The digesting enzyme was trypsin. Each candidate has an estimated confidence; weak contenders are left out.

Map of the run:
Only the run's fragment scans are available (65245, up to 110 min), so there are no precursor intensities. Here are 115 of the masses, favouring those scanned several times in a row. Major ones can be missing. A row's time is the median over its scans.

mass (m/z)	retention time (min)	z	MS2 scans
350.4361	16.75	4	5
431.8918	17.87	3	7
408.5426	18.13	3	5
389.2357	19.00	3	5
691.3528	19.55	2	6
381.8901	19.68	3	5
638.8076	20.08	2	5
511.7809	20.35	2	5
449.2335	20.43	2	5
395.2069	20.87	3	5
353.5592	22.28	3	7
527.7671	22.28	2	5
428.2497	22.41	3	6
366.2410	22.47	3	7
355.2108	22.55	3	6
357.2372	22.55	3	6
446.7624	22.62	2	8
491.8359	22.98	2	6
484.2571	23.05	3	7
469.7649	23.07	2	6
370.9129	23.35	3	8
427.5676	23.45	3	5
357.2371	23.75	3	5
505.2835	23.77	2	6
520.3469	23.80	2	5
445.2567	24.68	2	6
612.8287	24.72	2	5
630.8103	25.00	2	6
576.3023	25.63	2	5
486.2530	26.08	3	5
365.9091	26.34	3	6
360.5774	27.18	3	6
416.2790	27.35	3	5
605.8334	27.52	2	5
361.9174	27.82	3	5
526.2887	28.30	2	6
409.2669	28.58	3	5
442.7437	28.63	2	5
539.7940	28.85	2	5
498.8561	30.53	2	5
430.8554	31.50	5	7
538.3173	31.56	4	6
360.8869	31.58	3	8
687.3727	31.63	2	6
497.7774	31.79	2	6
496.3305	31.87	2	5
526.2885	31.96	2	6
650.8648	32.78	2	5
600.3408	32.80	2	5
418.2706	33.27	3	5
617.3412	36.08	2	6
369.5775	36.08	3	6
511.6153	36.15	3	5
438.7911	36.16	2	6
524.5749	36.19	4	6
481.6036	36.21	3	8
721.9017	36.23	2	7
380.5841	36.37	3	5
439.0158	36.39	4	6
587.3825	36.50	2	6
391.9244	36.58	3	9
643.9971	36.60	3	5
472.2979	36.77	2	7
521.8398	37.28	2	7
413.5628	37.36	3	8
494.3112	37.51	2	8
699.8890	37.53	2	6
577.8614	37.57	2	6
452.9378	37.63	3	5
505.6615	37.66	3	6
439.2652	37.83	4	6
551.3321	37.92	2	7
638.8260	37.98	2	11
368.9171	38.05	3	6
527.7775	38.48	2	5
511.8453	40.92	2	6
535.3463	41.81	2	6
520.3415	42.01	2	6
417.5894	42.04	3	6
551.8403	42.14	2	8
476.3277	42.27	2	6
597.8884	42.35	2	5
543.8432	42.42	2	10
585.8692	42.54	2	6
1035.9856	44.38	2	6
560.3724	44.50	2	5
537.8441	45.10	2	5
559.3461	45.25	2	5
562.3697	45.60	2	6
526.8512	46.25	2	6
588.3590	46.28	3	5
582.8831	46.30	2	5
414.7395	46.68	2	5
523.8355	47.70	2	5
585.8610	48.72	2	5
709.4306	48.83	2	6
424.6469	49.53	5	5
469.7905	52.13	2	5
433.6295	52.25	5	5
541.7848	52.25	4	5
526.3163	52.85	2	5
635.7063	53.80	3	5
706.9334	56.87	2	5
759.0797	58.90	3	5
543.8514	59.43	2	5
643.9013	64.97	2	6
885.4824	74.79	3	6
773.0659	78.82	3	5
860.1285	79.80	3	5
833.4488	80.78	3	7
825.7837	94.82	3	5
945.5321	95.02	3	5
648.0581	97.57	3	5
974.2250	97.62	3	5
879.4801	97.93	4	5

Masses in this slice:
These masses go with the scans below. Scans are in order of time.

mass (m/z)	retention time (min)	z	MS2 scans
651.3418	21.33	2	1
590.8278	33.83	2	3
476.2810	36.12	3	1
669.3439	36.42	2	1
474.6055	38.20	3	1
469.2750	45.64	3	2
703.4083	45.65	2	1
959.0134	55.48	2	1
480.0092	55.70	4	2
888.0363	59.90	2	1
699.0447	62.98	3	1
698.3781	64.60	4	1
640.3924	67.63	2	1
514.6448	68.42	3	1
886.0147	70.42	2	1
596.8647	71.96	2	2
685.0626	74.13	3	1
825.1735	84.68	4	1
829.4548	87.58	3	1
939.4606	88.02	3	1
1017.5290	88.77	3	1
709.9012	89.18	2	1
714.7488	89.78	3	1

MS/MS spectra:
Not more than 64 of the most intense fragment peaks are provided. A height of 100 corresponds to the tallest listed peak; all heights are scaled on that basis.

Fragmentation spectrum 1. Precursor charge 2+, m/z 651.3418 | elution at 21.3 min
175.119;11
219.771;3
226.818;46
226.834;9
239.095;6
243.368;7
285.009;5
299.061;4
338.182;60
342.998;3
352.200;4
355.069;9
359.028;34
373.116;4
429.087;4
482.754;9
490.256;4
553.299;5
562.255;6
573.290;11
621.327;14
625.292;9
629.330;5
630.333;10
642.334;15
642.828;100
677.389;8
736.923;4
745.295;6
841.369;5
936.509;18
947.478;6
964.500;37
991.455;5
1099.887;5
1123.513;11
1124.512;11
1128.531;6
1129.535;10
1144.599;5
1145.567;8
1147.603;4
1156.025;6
Marked peaks: y1+ +R at 175.119; y2+ +Y at 338.182; y5+ +TGE at 625.292; y7+ +SE at 841.369; b3+ +(tmtpro)-RSE at 677.389; b6+ +TGE at 964.500; b6++ at 482.754; b6-NH3+ at 947.478; a6+ at 936.509; prec-H2O++ at 642.334; prec-NH3++ at 642.828
Peptide: (tmtpro)-RSETGEYR, leaning

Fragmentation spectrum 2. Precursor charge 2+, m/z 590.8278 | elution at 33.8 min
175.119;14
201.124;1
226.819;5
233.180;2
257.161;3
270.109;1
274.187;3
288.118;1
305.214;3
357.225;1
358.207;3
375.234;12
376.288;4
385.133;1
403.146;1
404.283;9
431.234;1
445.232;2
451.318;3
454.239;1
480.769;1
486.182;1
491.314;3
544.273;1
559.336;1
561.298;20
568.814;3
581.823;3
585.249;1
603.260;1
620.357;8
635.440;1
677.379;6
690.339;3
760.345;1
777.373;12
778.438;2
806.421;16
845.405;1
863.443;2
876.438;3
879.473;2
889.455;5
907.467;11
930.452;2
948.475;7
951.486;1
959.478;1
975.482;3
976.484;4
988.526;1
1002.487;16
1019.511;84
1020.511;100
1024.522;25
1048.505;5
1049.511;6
Marked peaks: y1+ +R at 175.119; y2+ +V at 274.187; y3+ +T at 375.234; y5+ +GQ(deam) at 561.298; y6+ +E at 690.339; y7+ +S at 777.373; b1+ +(tmtpro)-V at 404.283; b2+ +S at 491.314; b3+ +E at 620.357; b4+ +G at 677.379; b5+ +Q(deam) at 806.421; b6+ +T at 907.467; y2-NH3+ at 257.161; y3-H2O+ at 357.225; y3-NH3+ at 358.207; y5-NH3+ at 544.273; y7-NH3+ at 760.345; b6-H2O+ at 889.455; b7-H2O+ at 988.526; a1+ at 376.288; a6+ at 879.473; prec-H2O++ at 581.823; internal GQ(deam)T-H2O at 270.109; internal GQ(deam)T at 288.118; internal SEGQ(deam) at 403.146; tag ion at 305.214
Peptide: (tmtpro)-VSEGQ(deam)TVR, confident

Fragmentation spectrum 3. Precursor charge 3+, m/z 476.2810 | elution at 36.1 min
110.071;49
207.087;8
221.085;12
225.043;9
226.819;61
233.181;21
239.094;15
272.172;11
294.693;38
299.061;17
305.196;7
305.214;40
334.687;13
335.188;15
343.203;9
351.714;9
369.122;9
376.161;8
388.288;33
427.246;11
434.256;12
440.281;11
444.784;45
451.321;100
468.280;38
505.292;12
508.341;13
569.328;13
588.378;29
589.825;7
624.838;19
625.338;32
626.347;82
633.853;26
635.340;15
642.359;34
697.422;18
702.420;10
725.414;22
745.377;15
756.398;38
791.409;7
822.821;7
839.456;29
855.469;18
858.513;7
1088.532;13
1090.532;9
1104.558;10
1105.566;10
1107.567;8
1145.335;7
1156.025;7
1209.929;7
Marked peaks: y1+ +K(tmtpro) at 451.321; y2+ +H at 588.378; y2++ at 294.693; y3+ +N at 702.420; y3++ at 351.714; y5+ +GV at 858.513; b1+ +(tmtpro)-Y at 468.280; b2+ +T at 569.328; b3+ +G at 626.347; b4+ +V at 725.414; b5+ +N at 839.456; y3-NH3++ at 343.203; a1+ at 440.281; a4+ at 697.422; H immonium at 110.071; tag ion at 305.214
Peptide: (tmtpro)-YTGVNHK(tmtpro), confident

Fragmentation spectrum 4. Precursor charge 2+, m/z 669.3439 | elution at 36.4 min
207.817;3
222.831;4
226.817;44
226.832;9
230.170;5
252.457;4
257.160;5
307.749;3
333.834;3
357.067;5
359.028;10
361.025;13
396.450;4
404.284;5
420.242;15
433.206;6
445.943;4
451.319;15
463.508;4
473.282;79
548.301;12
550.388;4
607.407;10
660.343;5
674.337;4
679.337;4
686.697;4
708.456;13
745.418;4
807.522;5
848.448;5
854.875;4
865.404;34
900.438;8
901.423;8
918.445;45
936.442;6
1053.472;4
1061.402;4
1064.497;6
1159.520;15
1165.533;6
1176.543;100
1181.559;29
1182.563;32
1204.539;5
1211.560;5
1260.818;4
Marked peaks: y4+ at 473.282; y8+ at 918.445; b1+ +(tmtpro)-D at 420.242; b2+ +Q at 548.301; b3+ +M at 679.337; b5+ +AD at 865.404; b6+ +A at 936.442; b7+ +Q at 1064.497; y2-NH3+ at 257.160; y8-H2O+ at 900.438; y8-NH3+ at 901.423; prec-H2O++ at 660.343
Peptide: (tmtpro)-DQMADAQVR, confident

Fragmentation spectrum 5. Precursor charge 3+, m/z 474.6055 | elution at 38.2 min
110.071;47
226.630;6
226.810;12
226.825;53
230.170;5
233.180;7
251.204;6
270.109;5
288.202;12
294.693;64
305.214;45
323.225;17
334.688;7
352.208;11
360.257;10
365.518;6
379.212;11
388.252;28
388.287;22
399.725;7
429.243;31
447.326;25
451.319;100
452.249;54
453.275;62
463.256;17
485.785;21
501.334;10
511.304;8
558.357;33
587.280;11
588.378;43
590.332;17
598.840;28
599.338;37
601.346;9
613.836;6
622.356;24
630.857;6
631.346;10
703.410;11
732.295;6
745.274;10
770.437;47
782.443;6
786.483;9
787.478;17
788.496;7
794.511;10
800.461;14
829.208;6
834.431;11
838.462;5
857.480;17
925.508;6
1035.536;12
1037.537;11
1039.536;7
Marked peaks: y1+ +K(tmtpro) at 451.319; y2+ +H at 588.378; y2++ at 294.693; y3+ +D at 703.410; y3++ at 352.208; y4+ +P at 800.461; y5+ +G at 857.480; y5++ at 429.243; y6++ +I at 485.785; b1+ +(tmtpro)-M(ox) at 452.249; b3+ +IG at 622.356; b5+ +PD at 834.431; y4-H2O+ at 782.443; b2-CH4SO+ at 501.334; b3-CH4SO+ at 558.357; b5-CH4SO+ at 770.437; prec-CH4SO+++ at 453.275; internal GPD at 270.109; H immonium at 110.071; tag ion at 305.214
Peptide: (tmtpro)-M(ox)IGPDHK(tmtpro), confident

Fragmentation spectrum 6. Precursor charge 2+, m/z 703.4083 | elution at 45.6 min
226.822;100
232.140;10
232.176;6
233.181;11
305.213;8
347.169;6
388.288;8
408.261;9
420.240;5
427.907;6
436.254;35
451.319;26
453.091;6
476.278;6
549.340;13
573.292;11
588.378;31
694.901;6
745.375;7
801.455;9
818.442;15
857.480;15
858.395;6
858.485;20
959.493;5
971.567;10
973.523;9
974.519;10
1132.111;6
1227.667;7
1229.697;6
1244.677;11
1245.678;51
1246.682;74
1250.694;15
Compared with scan 5, this peptide measures about 15.99 Da lighter. Shared peaks include that scan's y1+, y2+ and y5+. Shifted by that mass: that scan's b1+ to 436.254, b5+ to 818.442.
Marked peaks: y1+ +K(tmtpro) at 451.319; y2+ +H at 588.378; y5+ +GPD at 857.480; b1+ +(tmtpro)-M at 436.254; b2+ +I at 549.340; b5+ +GPD at 818.442; y5-H2O++ at 420.240; a1+ at 408.261; prec-NH3++ at 694.901; tag ion at 305.213
Peptide: (tmtpro)-MIGPDHK(tmtpro), fairly confident

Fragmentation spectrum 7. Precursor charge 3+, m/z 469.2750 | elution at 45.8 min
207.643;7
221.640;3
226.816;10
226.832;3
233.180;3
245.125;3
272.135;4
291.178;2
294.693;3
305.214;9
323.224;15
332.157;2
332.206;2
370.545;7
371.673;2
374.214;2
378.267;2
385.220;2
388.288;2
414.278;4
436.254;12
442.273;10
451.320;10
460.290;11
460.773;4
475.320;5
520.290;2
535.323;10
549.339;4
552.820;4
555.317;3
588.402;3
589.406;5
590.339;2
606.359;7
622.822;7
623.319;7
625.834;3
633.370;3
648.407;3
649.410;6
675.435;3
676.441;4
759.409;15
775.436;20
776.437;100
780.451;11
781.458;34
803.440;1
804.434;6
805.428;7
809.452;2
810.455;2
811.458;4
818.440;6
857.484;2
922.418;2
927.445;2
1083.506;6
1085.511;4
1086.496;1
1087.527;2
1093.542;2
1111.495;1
The same neutral mass as scan 6, in a different charge state and at about the same time. Shared peaks include that scan's b1+, b2+, b5+, y1+ and y5+.
Marked peaks: y1+ +K(tmtpro) at 451.320; y2++ +H at 294.693; y5+ +GPD at 857.484; b1+ +(tmtpro)-M at 436.254; b2+ +I at 549.339; b3+ +G at 606.359; b5+ +PD at 818.440; tag ion at 305.214
Peptide: (tmtpro)-MIGPDHK(tmtpro), fairly confident

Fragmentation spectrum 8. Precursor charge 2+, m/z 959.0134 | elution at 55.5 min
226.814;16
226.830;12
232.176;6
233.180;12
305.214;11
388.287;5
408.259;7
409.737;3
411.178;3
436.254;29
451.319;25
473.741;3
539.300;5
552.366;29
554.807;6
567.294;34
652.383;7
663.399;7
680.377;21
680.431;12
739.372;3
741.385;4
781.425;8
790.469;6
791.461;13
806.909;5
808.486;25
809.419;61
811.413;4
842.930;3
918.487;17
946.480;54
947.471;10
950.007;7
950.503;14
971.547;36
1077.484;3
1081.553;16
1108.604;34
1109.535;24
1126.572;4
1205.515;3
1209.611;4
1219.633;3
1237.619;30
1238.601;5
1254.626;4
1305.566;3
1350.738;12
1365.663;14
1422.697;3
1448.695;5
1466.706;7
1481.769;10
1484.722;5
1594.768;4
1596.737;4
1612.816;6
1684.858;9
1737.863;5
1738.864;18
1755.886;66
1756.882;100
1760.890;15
Marked peaks: y1+ +K(tmtpro) at 451.319; y2+ +T at 552.366; y3+ +Q at 680.431; y4+ +Q at 808.486; y5+ +Y at 971.547; y6+ +H at 1108.604; y6++ at 554.807; y8+ +LE at 1350.738; y9+ +M at 1481.769; y9++ at 741.385; b1+ +(tmtpro)-M at 436.254; b2+ +M at 567.294; b3+ +L at 680.377; b4+ +E at 809.419; b5+ +H at 946.480; b5++ at 473.741; b6+ +Y at 1109.535; b8+ +QQ at 1365.663; b9+ +T at 1466.706; y3-NH3+ at 663.399; y4-H2O+ at 790.469; y4-NH3+ at 791.461; y7-H2O+ at 1219.633; b9-H2O+ at 1448.695; a1+ at 408.259; a2+ at 539.300; a3+ at 652.383; a4+ at 781.425; a5+ at 918.487; a6+ at 1081.553; prec-H2O++ at 950.007; prec-NH3++ at 950.503; tag ion at 305.214
Peptide: (tmtpro)-MMLEHYQQTK(tmtpro), confident

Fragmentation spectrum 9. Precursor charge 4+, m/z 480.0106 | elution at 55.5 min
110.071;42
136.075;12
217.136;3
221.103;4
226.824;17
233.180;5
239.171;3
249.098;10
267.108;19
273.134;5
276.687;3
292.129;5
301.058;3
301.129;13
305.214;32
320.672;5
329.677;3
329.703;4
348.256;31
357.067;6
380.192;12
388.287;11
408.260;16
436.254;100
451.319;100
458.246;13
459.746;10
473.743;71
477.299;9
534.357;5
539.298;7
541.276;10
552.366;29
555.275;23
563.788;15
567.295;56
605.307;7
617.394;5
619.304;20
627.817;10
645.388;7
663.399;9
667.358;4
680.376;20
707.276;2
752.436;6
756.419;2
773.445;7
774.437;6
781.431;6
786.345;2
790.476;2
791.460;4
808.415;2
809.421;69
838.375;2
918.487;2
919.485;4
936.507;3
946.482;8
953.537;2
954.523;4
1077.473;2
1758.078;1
The same neutral mass as scan 8, in a different charge state and at about the same time. Shared peaks include that scan's b1+, b2+, b3+, b4+, b5+, b5++, y1+ and y2+.
Marked peaks: y1+ +K(tmtpro) at 451.319; y2+ +T at 552.366; y2++ at 276.687; b1+ +(tmtpro)-M at 436.254; b2+ +M at 567.295; b3+ +L at 680.376; b4+ +E at 809.421; b5+ +H at 946.482; b5++ at 473.743; b6++ +Y at 555.275; b7++ +Q at 619.304; y2-H2O+ at 534.357; y3-NH3+ at 663.399; y4-H2O+ at 790.476; y4-NH3+ at 791.460; y5-H2O+ at 953.537; y5-NH3+ at 954.523; y8-NH3++ at 667.358; a1+ at 408.260; a2+ at 539.298; a4+ at 781.431; a5+ at 918.487; internal EH-H2O at 249.098; internal EH at 267.108; internal HY-CO at 273.134; internal YQ at 292.129; internal HY at 301.129; internal LEH at 380.192; H immonium at 110.071; Y immonium at 136.075; tag ion at 305.214
Peptide: (tmtpro)-MMLEHYQQTK(tmtpro), confident

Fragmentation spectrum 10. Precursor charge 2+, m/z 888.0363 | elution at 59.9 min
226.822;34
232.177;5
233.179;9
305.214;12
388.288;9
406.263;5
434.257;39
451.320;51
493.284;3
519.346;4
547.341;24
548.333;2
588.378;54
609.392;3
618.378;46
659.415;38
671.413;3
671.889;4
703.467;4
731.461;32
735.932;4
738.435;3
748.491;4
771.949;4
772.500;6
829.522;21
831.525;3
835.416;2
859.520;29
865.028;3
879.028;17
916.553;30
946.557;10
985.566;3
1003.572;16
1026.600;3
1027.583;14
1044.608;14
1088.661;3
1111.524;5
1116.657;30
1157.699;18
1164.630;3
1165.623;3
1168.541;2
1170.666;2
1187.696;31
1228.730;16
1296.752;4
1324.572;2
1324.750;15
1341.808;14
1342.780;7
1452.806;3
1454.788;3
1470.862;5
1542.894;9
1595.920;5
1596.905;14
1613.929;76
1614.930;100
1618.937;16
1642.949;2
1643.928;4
Marked peaks: y1+ +K(tmtpro) at 451.320; y2+ +H at 588.378; y3+ +A at 659.415; y4+ +L at 772.500; y5+ +G at 829.522; y6+ +S at 916.553; y7+ +Q at 1044.608; y8+ +L at 1157.699; y9+ +A at 1228.730; y10+ +L at 1341.808; y10++ at 671.413; b1+ +(tmtpro)-E at 434.257; b2+ +L at 547.341; b3+ +A at 618.378; b4+ +L at 731.461; b5+ +Q at 859.520; b6+ +S at 946.557; b7+ +G at 1003.572; b8+ +L at 1116.657; b9+ +A at 1187.696; b10+ +H at 1324.750; y7-H2O+ at 1026.600; y7-NH3+ at 1027.583; b7-H2O+ at 985.566; b9-NH3+ at 1170.666; a1+ at 406.263; a2+ at 519.346; a4+ at 703.467; a5+ at 831.525; a8+ at 1088.661; a10+ at 1296.752; prec-H2O++ at 879.028; tag ion at 305.214
Peptide: (tmtpro)-ELALQSGLAHK(tmtpro), confident

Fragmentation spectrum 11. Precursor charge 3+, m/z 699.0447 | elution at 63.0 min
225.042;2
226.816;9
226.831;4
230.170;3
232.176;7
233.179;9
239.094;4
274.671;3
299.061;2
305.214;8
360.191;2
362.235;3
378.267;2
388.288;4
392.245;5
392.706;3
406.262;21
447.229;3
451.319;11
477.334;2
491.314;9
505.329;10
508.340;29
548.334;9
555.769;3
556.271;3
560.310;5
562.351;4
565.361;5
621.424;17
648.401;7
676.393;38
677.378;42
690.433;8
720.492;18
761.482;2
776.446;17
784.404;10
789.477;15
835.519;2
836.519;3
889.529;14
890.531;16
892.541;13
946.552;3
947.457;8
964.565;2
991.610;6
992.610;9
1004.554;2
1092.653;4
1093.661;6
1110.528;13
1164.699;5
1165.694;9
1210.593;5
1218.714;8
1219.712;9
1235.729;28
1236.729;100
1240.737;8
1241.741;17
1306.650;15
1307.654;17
Marked peaks: y4+ at 447.229; y5+ +L at 560.310; y7+ +SH at 784.404; y7++ at 392.706; y9+ +YY at 1110.528; y9++ at 555.769; y11+ +PV at 1306.650; b1+ +(tmtpro)-S at 392.245; b2+ +V at 491.314; b3+ +G at 548.334; b4+ +Q at 676.393; b5+ +I at 789.477; a4+ at 648.401; a5+ at 761.482; tag ion at 305.214; y9++ iso1 at 556.271; y11+ iso1 at 1307.654
Peptide: (tmtpro)-SVGQIPVYYSHLNTGR, confident

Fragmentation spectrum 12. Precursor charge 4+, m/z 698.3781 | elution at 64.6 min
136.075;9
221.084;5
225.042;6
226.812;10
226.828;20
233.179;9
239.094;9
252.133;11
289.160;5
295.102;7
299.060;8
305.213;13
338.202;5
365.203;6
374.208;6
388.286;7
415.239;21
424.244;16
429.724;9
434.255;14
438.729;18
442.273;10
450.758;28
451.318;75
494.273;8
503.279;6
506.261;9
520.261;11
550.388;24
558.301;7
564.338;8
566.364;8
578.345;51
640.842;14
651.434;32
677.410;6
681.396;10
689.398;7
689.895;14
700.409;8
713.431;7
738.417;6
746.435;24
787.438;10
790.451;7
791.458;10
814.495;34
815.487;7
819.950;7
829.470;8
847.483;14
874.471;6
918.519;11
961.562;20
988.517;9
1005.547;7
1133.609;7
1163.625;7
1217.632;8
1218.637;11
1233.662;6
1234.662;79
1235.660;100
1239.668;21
Marked peaks: y1+ +K(tmtpro) at 451.318; y6++ at 681.396; y7++ +N at 738.417; y8++ +Y at 819.950; b1+ +(tmtpro)-H at 442.273; b4++ +FAS at 374.208; b5++ +E at 438.729; b6++ +Y at 520.261; b4-H2O++ at 365.203; b5-H2O++ at 429.724; Y immonium at 136.075; tag ion at 305.213
Peptide: (tmtpro)-HFASEYIYNAYK(tmtpro)DEK(tmtpro), confident

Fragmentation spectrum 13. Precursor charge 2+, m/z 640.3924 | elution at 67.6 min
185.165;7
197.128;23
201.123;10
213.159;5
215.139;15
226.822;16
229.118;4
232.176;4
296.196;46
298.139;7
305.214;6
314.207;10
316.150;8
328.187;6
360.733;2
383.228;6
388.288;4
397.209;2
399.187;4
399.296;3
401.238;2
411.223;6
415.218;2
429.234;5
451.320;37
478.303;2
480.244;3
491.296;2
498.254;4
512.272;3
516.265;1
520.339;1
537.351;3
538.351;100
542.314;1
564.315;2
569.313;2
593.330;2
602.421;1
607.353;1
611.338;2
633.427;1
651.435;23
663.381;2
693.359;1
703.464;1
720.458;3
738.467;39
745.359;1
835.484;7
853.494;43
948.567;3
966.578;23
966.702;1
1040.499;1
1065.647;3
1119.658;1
Marked peaks: y1+ +K(tmtpro) at 451.320; y2+ +S at 538.351; y3+ +L at 651.435; y4+ +S at 738.467; y5+ +D at 853.494; y6+ +L at 966.578; y7+ +V at 1065.647; b2+ +LT at 215.139; b3+ +V at 314.207; b5+ +LD at 542.314; y2-H2O+ at 520.339; y3-H2O+ at 633.427; y4-H2O+ at 720.458; y4-H2O++ at 360.733; y5-H2O+ at 835.484; y6-H2O+ at 948.567; b2-H2O+ at 197.128; b3-H2O+ at 296.196; b6-H2O+ at 611.338; internal VL-CO at 185.165; internal TV at 201.123; internal VL at 213.159; internal LD at 229.118; internal LDS-H2O at 298.139; internal LDS at 316.150; internal VLD at 328.187; internal VLDS at 415.218; internal TVLD at 429.234; tag ion at 305.214
Peptide: LTVLDSLSK(tmtpro), confident

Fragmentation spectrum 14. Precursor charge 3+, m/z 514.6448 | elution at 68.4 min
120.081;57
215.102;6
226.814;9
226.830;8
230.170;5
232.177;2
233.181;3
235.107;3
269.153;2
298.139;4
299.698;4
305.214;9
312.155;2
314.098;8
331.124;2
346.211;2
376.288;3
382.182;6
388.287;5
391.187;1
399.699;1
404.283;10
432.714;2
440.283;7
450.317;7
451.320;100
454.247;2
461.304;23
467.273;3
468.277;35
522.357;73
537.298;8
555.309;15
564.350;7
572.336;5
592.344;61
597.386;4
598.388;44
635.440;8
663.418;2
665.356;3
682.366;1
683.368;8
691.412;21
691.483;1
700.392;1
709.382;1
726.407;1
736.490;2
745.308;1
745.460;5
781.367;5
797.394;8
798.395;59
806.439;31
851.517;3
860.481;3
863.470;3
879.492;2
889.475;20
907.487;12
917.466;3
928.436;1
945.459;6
Marked peaks: y1+ +K(tmtpro) at 451.320; y2+ +A at 522.357; y3+ +L at 635.440; y4+ +T at 736.490; y5+ +N(deam) at 851.517; b1+ +(tmtpro)-V at 404.283; b2+ +G at 461.304; b3+ +M at 592.344; b4+ +V at 691.412; b5+ +N(deam) at 806.439; b6+ +T at 907.487; b6-H2O+ at 889.475; a1+ at 376.288; a3+ at 564.350; a4+ at 663.418; a6+ at 879.492; internal VN(deam) at 215.102; tag ion at 305.214
Peptide: (tmtpro)-VGMVN(deam)TLAK(tmtpro), confident

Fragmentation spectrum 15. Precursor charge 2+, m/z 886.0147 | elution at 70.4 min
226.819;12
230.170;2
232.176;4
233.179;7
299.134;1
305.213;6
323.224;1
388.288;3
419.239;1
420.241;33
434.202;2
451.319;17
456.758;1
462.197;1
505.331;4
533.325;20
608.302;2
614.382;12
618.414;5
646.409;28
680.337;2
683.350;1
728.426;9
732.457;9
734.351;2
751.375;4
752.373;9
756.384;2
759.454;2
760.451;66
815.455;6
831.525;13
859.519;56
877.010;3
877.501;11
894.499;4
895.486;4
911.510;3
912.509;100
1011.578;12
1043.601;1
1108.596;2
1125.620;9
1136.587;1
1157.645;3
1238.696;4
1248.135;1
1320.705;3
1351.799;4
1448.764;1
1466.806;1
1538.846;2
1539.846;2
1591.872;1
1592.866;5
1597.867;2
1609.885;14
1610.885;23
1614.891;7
Marked peaks: y1+ +K(tmtpro) at 451.319; y2+ +Y at 614.382; y3+ +N at 728.426; y4+ +S at 815.455; y5+ +P at 912.509; y5++ at 456.758; y6+ +V at 1011.578; y7+ +N at 1125.620; y8+ +L at 1238.696; y9+ +L at 1351.799; b1+ +(tmtpro)-D at 420.241; b2+ +L at 533.325; b3+ +L at 646.409; b4+ +N at 760.451; b5+ +V at 859.519; b7+ +PS at 1043.601; b8+ +N at 1157.645; b9+ +Y at 1320.705; y5-H2O+ at 894.499; y5-NH3+ at 895.486; y7-NH3+ at 1108.596; a2+ at 505.331; a3+ at 618.414; a4+ at 732.457; a5+ at 831.525; prec-H2O++ at 877.010; prec-NH3++ at 877.501; internal PSN at 299.134; internal PSNY at 462.197; tag ion at 305.213
Peptide: (tmtpro)-DLLNVPSNYK(tmtpro), confident

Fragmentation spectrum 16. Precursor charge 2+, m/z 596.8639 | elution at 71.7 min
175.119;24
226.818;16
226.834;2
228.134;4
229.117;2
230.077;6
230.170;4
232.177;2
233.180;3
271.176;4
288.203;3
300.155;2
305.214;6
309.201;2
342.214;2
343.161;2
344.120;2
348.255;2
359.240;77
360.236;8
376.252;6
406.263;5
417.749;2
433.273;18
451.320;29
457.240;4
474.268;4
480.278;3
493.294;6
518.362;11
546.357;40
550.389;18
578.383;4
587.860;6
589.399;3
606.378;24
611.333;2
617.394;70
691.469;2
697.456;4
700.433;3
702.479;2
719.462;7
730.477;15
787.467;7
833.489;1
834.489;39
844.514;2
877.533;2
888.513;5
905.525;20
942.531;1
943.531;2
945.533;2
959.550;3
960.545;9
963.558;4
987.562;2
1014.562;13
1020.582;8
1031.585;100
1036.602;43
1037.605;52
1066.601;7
Marked peaks: y1+ +R at 175.119; y2+ +I at 288.203; y3+ +A at 359.240; y4+ +D at 474.268; y6+ +LL at 700.433; y7+ +S at 787.467; b1+ +(tmtpro)-T at 406.263; b2+ +S at 493.294; b3+ +L at 606.378; b4+ +L at 719.462; b5+ +D at 834.489; b6+ +A at 905.525; y2-NH3+ at 271.176; y3-NH3+ at 342.214; y4-NH3+ at 457.240; a3+ at 578.383; a4+ at 691.469; a6+ at 877.533; prec-H2O++ at 587.860; internal LDA at 300.155; tag ion at 305.214
Peptide: (tmtpro)-TSLLDAIR, confident

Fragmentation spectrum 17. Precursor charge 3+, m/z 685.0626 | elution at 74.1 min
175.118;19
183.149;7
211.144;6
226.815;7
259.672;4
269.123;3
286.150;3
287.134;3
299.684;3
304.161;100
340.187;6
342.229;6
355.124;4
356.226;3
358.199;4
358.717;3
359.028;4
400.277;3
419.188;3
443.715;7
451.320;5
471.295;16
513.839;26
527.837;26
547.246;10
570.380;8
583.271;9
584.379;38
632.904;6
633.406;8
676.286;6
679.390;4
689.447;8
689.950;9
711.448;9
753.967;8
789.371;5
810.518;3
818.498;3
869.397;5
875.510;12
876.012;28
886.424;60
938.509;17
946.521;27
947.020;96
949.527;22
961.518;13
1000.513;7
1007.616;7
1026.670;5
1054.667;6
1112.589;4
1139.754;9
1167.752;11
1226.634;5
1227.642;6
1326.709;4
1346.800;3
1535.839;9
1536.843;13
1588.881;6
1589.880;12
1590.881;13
Marked peaks: y1+ +R at 175.118; y2+ +E at 304.161; y3+ +D at 419.188; y4+ +Q at 547.246; y5+ +E at 676.286; y6+ +L at 789.371; y7+ +P at 886.424; y7++ at 443.715; y9+ +LL at 1112.589; y10+ +N at 1226.634; y13+ +PIV at 1535.839; b2++ +(tmtpro)-GR at 259.672; b6++ at 471.295; b7+ +L at 1054.667; b7++ at 527.837; b8+ +L at 1167.752; b8++ at 584.379; b9++ +P at 632.904; b10++ +L at 689.447; b11++ +E at 753.967; b13++ +QD at 875.510; y2-H2O+ at 286.150; y2-NH3+ at 287.134; y7-NH3+ at 869.397; b3-NH3++ at 299.684; b4-NH3+ at 711.448; b4-NH3++ at 356.226; b5-NH3+ at 810.518; a7+ at 1026.670; a8+ at 1139.754; prec-NH3+++ at 679.390; internal PI-CO at 183.149; internal PI at 211.144; internal PLE at 340.187; internal PLEQD at 583.271; b9++ iso1 at 633.406; b10++ iso1 at 689.950; y10+ iso1 at 1227.642; y13+ iso1 at 1536.843
Peptide: (tmtpro)-GRPIVNLLPLEQDER, confident

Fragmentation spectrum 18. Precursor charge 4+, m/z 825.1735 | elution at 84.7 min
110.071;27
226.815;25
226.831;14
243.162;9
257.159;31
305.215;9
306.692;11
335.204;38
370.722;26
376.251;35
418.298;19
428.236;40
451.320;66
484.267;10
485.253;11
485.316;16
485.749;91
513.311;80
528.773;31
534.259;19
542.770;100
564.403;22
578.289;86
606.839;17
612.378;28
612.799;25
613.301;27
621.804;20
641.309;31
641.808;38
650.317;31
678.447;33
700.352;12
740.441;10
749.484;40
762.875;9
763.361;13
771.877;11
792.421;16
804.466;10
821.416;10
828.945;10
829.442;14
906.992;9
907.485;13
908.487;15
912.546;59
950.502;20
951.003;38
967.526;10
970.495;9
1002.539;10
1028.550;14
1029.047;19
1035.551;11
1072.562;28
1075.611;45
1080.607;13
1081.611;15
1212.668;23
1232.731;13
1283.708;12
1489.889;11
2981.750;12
Marked peaks: y1+ +K(tmtpro) at 451.320; y2+ +L at 564.403; y3+ +N at 678.447; y4+ +A at 749.484; y5+ +Y at 912.546; y6+ +Y at 1075.611; y7+ +H at 1212.668; y7++ at 606.839; y8+ +A at 1283.708; y11++ +MEL at 828.945; y13++ +GV at 906.992; y14++ +S at 950.502; y16++ +GV at 1028.550; b1+ +(tmtpro)-A at 376.251; b2+ +H at 513.311; b2++ at 257.159; b3+ +V at 612.378; b3++ at 306.692; b4++ +G at 335.204; b5+ +A at 740.441; b5++ at 370.722; b6++ +D at 428.236; b7+ +D at 970.495; b7++ at 485.749; b8++ +N at 542.770; b9++ +A at 578.289; b10++ +S at 621.804; b11++ +G at 650.317; b14++ +VSG at 771.877; b15++ +V at 821.416; b8-NH3++ at 534.259; b10-H2O++ at 612.799; b11-H2O++ at 641.309; b11-NH3++ at 641.808; b14-H2O++ at 762.875; b14-NH3++ at 763.361; a2+ at 485.316; internal LAHY at 485.253; H immonium at 110.071; tag ion at 305.215; b10-H2O++ iso1 at 613.301; y11++ iso1 at 829.442; y14++ iso1 at 951.003; y16++ iso1 at 1029.047
Peptide: (tmtpro)-AHVGADDNASGVSGVMELAHYYANLK(tmtpro), confident

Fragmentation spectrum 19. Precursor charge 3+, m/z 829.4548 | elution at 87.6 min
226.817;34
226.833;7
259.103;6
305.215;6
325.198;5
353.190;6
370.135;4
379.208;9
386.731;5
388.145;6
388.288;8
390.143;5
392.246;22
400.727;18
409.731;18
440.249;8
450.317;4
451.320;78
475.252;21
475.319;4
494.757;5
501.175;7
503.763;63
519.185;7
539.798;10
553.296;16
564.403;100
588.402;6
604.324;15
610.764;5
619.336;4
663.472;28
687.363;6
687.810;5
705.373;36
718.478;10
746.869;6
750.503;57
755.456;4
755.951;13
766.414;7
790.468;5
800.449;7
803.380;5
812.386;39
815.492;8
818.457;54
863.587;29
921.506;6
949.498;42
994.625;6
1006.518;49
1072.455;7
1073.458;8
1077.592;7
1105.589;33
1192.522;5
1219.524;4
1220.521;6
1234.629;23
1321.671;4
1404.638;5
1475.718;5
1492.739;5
Marked peaks: y1+ +K(tmtpro) at 451.320; y2+ +L at 564.403; y3+ +V at 663.472; y4+ +S at 750.503; y5+ +L at 863.587; y6+ +M at 994.625; b1+ +(tmtpro)-S at 392.246; b3+ +PD at 604.324; b4+ +T at 705.373; b5+ +L at 818.457; b6+ +M at 949.498; b7+ +G at 1006.518; b8+ +V at 1105.589; b9+ +E at 1234.629; b10+ +S at 1321.671; b12+ +GN at 1492.739; b4-H2O+ at 687.363; b5-H2O+ at 800.449; a6+ at 921.506; a8+ at 1077.592; internal SGN at 259.103; internal ESGN at 388.145; internal SGNM at 390.143; tag ion at 305.215
Peptide: (tmtpro)-SPDTLMGVESGNMLSVLK(tmtpro), confident

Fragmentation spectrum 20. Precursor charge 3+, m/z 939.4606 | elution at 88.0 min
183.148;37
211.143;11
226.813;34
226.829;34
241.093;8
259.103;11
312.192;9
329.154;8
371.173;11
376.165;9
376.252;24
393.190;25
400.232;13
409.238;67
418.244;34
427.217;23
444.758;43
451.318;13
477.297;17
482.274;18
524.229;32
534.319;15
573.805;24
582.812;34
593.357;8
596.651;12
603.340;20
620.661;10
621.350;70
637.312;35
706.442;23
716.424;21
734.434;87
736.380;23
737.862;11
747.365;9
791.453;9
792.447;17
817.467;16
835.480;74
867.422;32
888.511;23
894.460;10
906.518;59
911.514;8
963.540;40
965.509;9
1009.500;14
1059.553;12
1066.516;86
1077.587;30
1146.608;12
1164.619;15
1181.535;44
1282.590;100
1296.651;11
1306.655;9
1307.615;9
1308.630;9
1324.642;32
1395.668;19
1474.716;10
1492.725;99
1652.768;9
Marked peaks: y3+ +MSR at 393.190; y4+ +M at 524.229; y5+ +L at 637.312; y6+ +V at 736.380; y7+ +M at 867.422; y9+ +AA at 1009.500; y10+ +G at 1066.516; y11+ +D at 1181.535; y12+ +T at 1282.590; y13+ +I at 1395.668; y14+ +P at 1492.725; y15+ +C(cam) at 1652.768; b1+ +(tmtpro)-A at 376.252; b2+ +T at 477.297; b3+ +G at 534.319; b4+ +S at 621.350; b5+ +I at 734.434; b6+ +T at 835.480; b7+ +A at 906.518; b8+ +G at 963.540; b9+ +N at 1077.587; b10+ +S at 1164.619; b11+ +C(cam) at 1324.642; y3-NH3+ at 376.165; y14-H2O+ at 1474.716; y14-H2O++ at 737.862; b4-H2O+ at 603.340; b5-H2O+ at 716.424; b6-H2O+ at 817.467; b7-H2O+ at 888.511; b10-H2O+ at 1146.608; b11-NH3+ at 1307.615; a4+ at 593.357; a5+ at 706.442; a11+ at 1296.651; internal PI-CO at 183.148; internal PI at 211.143; internal GNS-H2O at 241.093; internal GNS at 259.103; internal PIT at 312.192; internal C(cam)PI at 371.173; internal PITD at 427.217; b11-NH3+ iso1 at 1308.630
Peptide: (tmtpro)-ATGSITAGNSC(cam)PITDGAAMVLMMSR, confident

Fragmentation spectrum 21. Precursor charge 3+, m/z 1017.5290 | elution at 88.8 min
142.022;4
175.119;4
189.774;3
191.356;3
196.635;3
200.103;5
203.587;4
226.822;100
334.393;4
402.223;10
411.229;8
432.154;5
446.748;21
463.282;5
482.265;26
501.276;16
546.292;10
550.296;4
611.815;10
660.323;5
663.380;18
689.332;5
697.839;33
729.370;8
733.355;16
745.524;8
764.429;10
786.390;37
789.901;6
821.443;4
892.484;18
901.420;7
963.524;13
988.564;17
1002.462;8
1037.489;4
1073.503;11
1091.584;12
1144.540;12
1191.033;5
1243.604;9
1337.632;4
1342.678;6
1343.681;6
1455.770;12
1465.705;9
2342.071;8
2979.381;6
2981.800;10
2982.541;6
Marked peaks: no assignments
Peptide: no confident match
Some peaks fit a peptide that may have been co-isolated: (tmtpro)-NMITGAAQMDGAILVVSSADGPM(ox)PQTR [z=3] - y1+ at 175.119; y4+ at 501.276; b2+ at 550.296; b3+ at 663.380; b4+ at 764.429; b6+ at 892.484; b7+ at 963.524; b8+ at 1091.584; b12+ at 1465.705

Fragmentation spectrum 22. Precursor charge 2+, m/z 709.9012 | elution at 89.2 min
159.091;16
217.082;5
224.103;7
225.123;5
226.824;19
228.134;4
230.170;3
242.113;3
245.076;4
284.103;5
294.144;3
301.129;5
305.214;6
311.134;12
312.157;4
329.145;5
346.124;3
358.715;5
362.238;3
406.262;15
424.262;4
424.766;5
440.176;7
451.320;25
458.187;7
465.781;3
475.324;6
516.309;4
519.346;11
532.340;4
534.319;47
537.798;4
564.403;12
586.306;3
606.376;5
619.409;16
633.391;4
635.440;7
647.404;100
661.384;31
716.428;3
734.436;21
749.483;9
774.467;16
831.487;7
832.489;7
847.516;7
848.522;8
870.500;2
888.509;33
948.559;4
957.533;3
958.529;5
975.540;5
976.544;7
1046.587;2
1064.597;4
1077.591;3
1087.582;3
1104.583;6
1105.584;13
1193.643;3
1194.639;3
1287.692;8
Marked peaks: b1+ +(tmtpro)-G at 362.238; b2+ +I at 475.324; b3+ +G at 532.340; b4+ +E at 661.384; b5+ +I at 774.467; b6+ +N at 888.509; b6-H2O+ at 870.500; a4+ at 633.391; W immonium at 159.091; tag ion at 305.214
Peptide: (tmtpro)-GIGEINWNLV, confident

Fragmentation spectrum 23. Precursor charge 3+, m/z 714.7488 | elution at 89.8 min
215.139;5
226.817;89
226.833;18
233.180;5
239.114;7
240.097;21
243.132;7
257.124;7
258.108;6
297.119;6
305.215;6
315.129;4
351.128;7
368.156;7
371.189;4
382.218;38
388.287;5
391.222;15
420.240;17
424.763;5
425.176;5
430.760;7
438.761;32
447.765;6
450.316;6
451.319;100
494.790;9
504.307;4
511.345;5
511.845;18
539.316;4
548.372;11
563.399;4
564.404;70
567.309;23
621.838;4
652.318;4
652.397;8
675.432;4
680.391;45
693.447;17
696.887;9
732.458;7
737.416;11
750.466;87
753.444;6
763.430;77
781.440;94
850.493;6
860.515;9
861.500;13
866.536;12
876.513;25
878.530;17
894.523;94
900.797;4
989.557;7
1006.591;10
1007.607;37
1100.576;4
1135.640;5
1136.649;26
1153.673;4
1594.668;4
Marked peaks: y1+ +K(tmtpro) at 451.319; y2+ +L at 564.404; y3+ +E at 693.447; y4+ +G at 750.466; y5+ +Q at 878.530; y6+ +Q at 1006.591; b1+ +(tmtpro)-D at 420.240; b2+ +F at 567.309; b3+ +L at 680.391; b4+ +T at 781.440; b5+ +L at 894.523; b6+ +L at 1007.607; b7+ +E at 1136.649; y3-H2O+ at 675.432; y4-H2O+ at 732.458; y5-H2O+ at 860.515; y5-NH3+ at 861.500; y5-H2O++ at 430.760; y6-NH3+ at 989.557; y6-H2O++ at 494.790; b4-H2O+ at 763.430; b5-H2O+ at 876.513; a2+ at 539.316; a3+ at 652.397; a4+ at 753.444; internal LT at 215.139; internal EQ-H2O at 240.097; internal LE at 243.132; internal QQ at 257.124; internal EQ at 258.108; internal QGE-H2O at 297.119; internal QGE at 315.129; tag ion at 305.215
Peptide: (tmtpro)-DFLTLLEQQGELK(tmtpro), confident

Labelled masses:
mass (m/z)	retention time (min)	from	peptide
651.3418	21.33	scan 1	(tmtpro)-RSETGEYR (uncertain)
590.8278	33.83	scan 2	(tmtpro)-VSEGQ(deam)TVR
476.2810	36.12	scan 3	(tmtpro)-YTGVNHK(tmtpro)
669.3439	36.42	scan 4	(tmtpro)-DQMADAQVR
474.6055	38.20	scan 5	(tmtpro)-M(ox)IGPDHK(tmtpro)
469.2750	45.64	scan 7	(tmtpro)-MIGPDHK(tmtpro)
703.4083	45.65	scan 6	(tmtpro)-MIGPDHK(tmtpro)
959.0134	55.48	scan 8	(tmtpro)-MMLEHYQQTK(tmtpro)
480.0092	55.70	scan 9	(tmtpro)-MMLEHYQQTK(tmtpro)
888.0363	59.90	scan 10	(tmtpro)-ELALQSGLAHK(tmtpro)
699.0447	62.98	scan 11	(tmtpro)-SVGQIPVYYSHLNTGR
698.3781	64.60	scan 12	(tmtpro)-HFASEYIYNAYK(tmtpro)DEK(tmtpro)
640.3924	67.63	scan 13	LTVLDSLSK(tmtpro)
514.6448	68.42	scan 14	(tmtpro)-VGMVN(deam)TLAK(tmtpro)
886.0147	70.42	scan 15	(tmtpro)-DLLNVPSNYK(tmtpro)
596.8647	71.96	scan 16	(tmtpro)-TSLLDAIR
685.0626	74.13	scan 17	(tmtpro)-GRPIVNLLPLEQDER
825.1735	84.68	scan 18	(tmtpro)-AHVGADDNASGVSGVMELAHYYANLK(tmtpro)
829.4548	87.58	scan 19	(tmtpro)-SPDTLMGVESGNMLSVLK(tmtpro)
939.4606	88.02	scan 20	(tmtpro)-ATGSITAGNSC(cam)PITDGAAMVLMMSR
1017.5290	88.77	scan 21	not assigned
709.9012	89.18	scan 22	(tmtpro)-GIGEINWNLV
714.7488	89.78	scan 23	(tmtpro)-DFLTLLEQQGELK(tmtpro)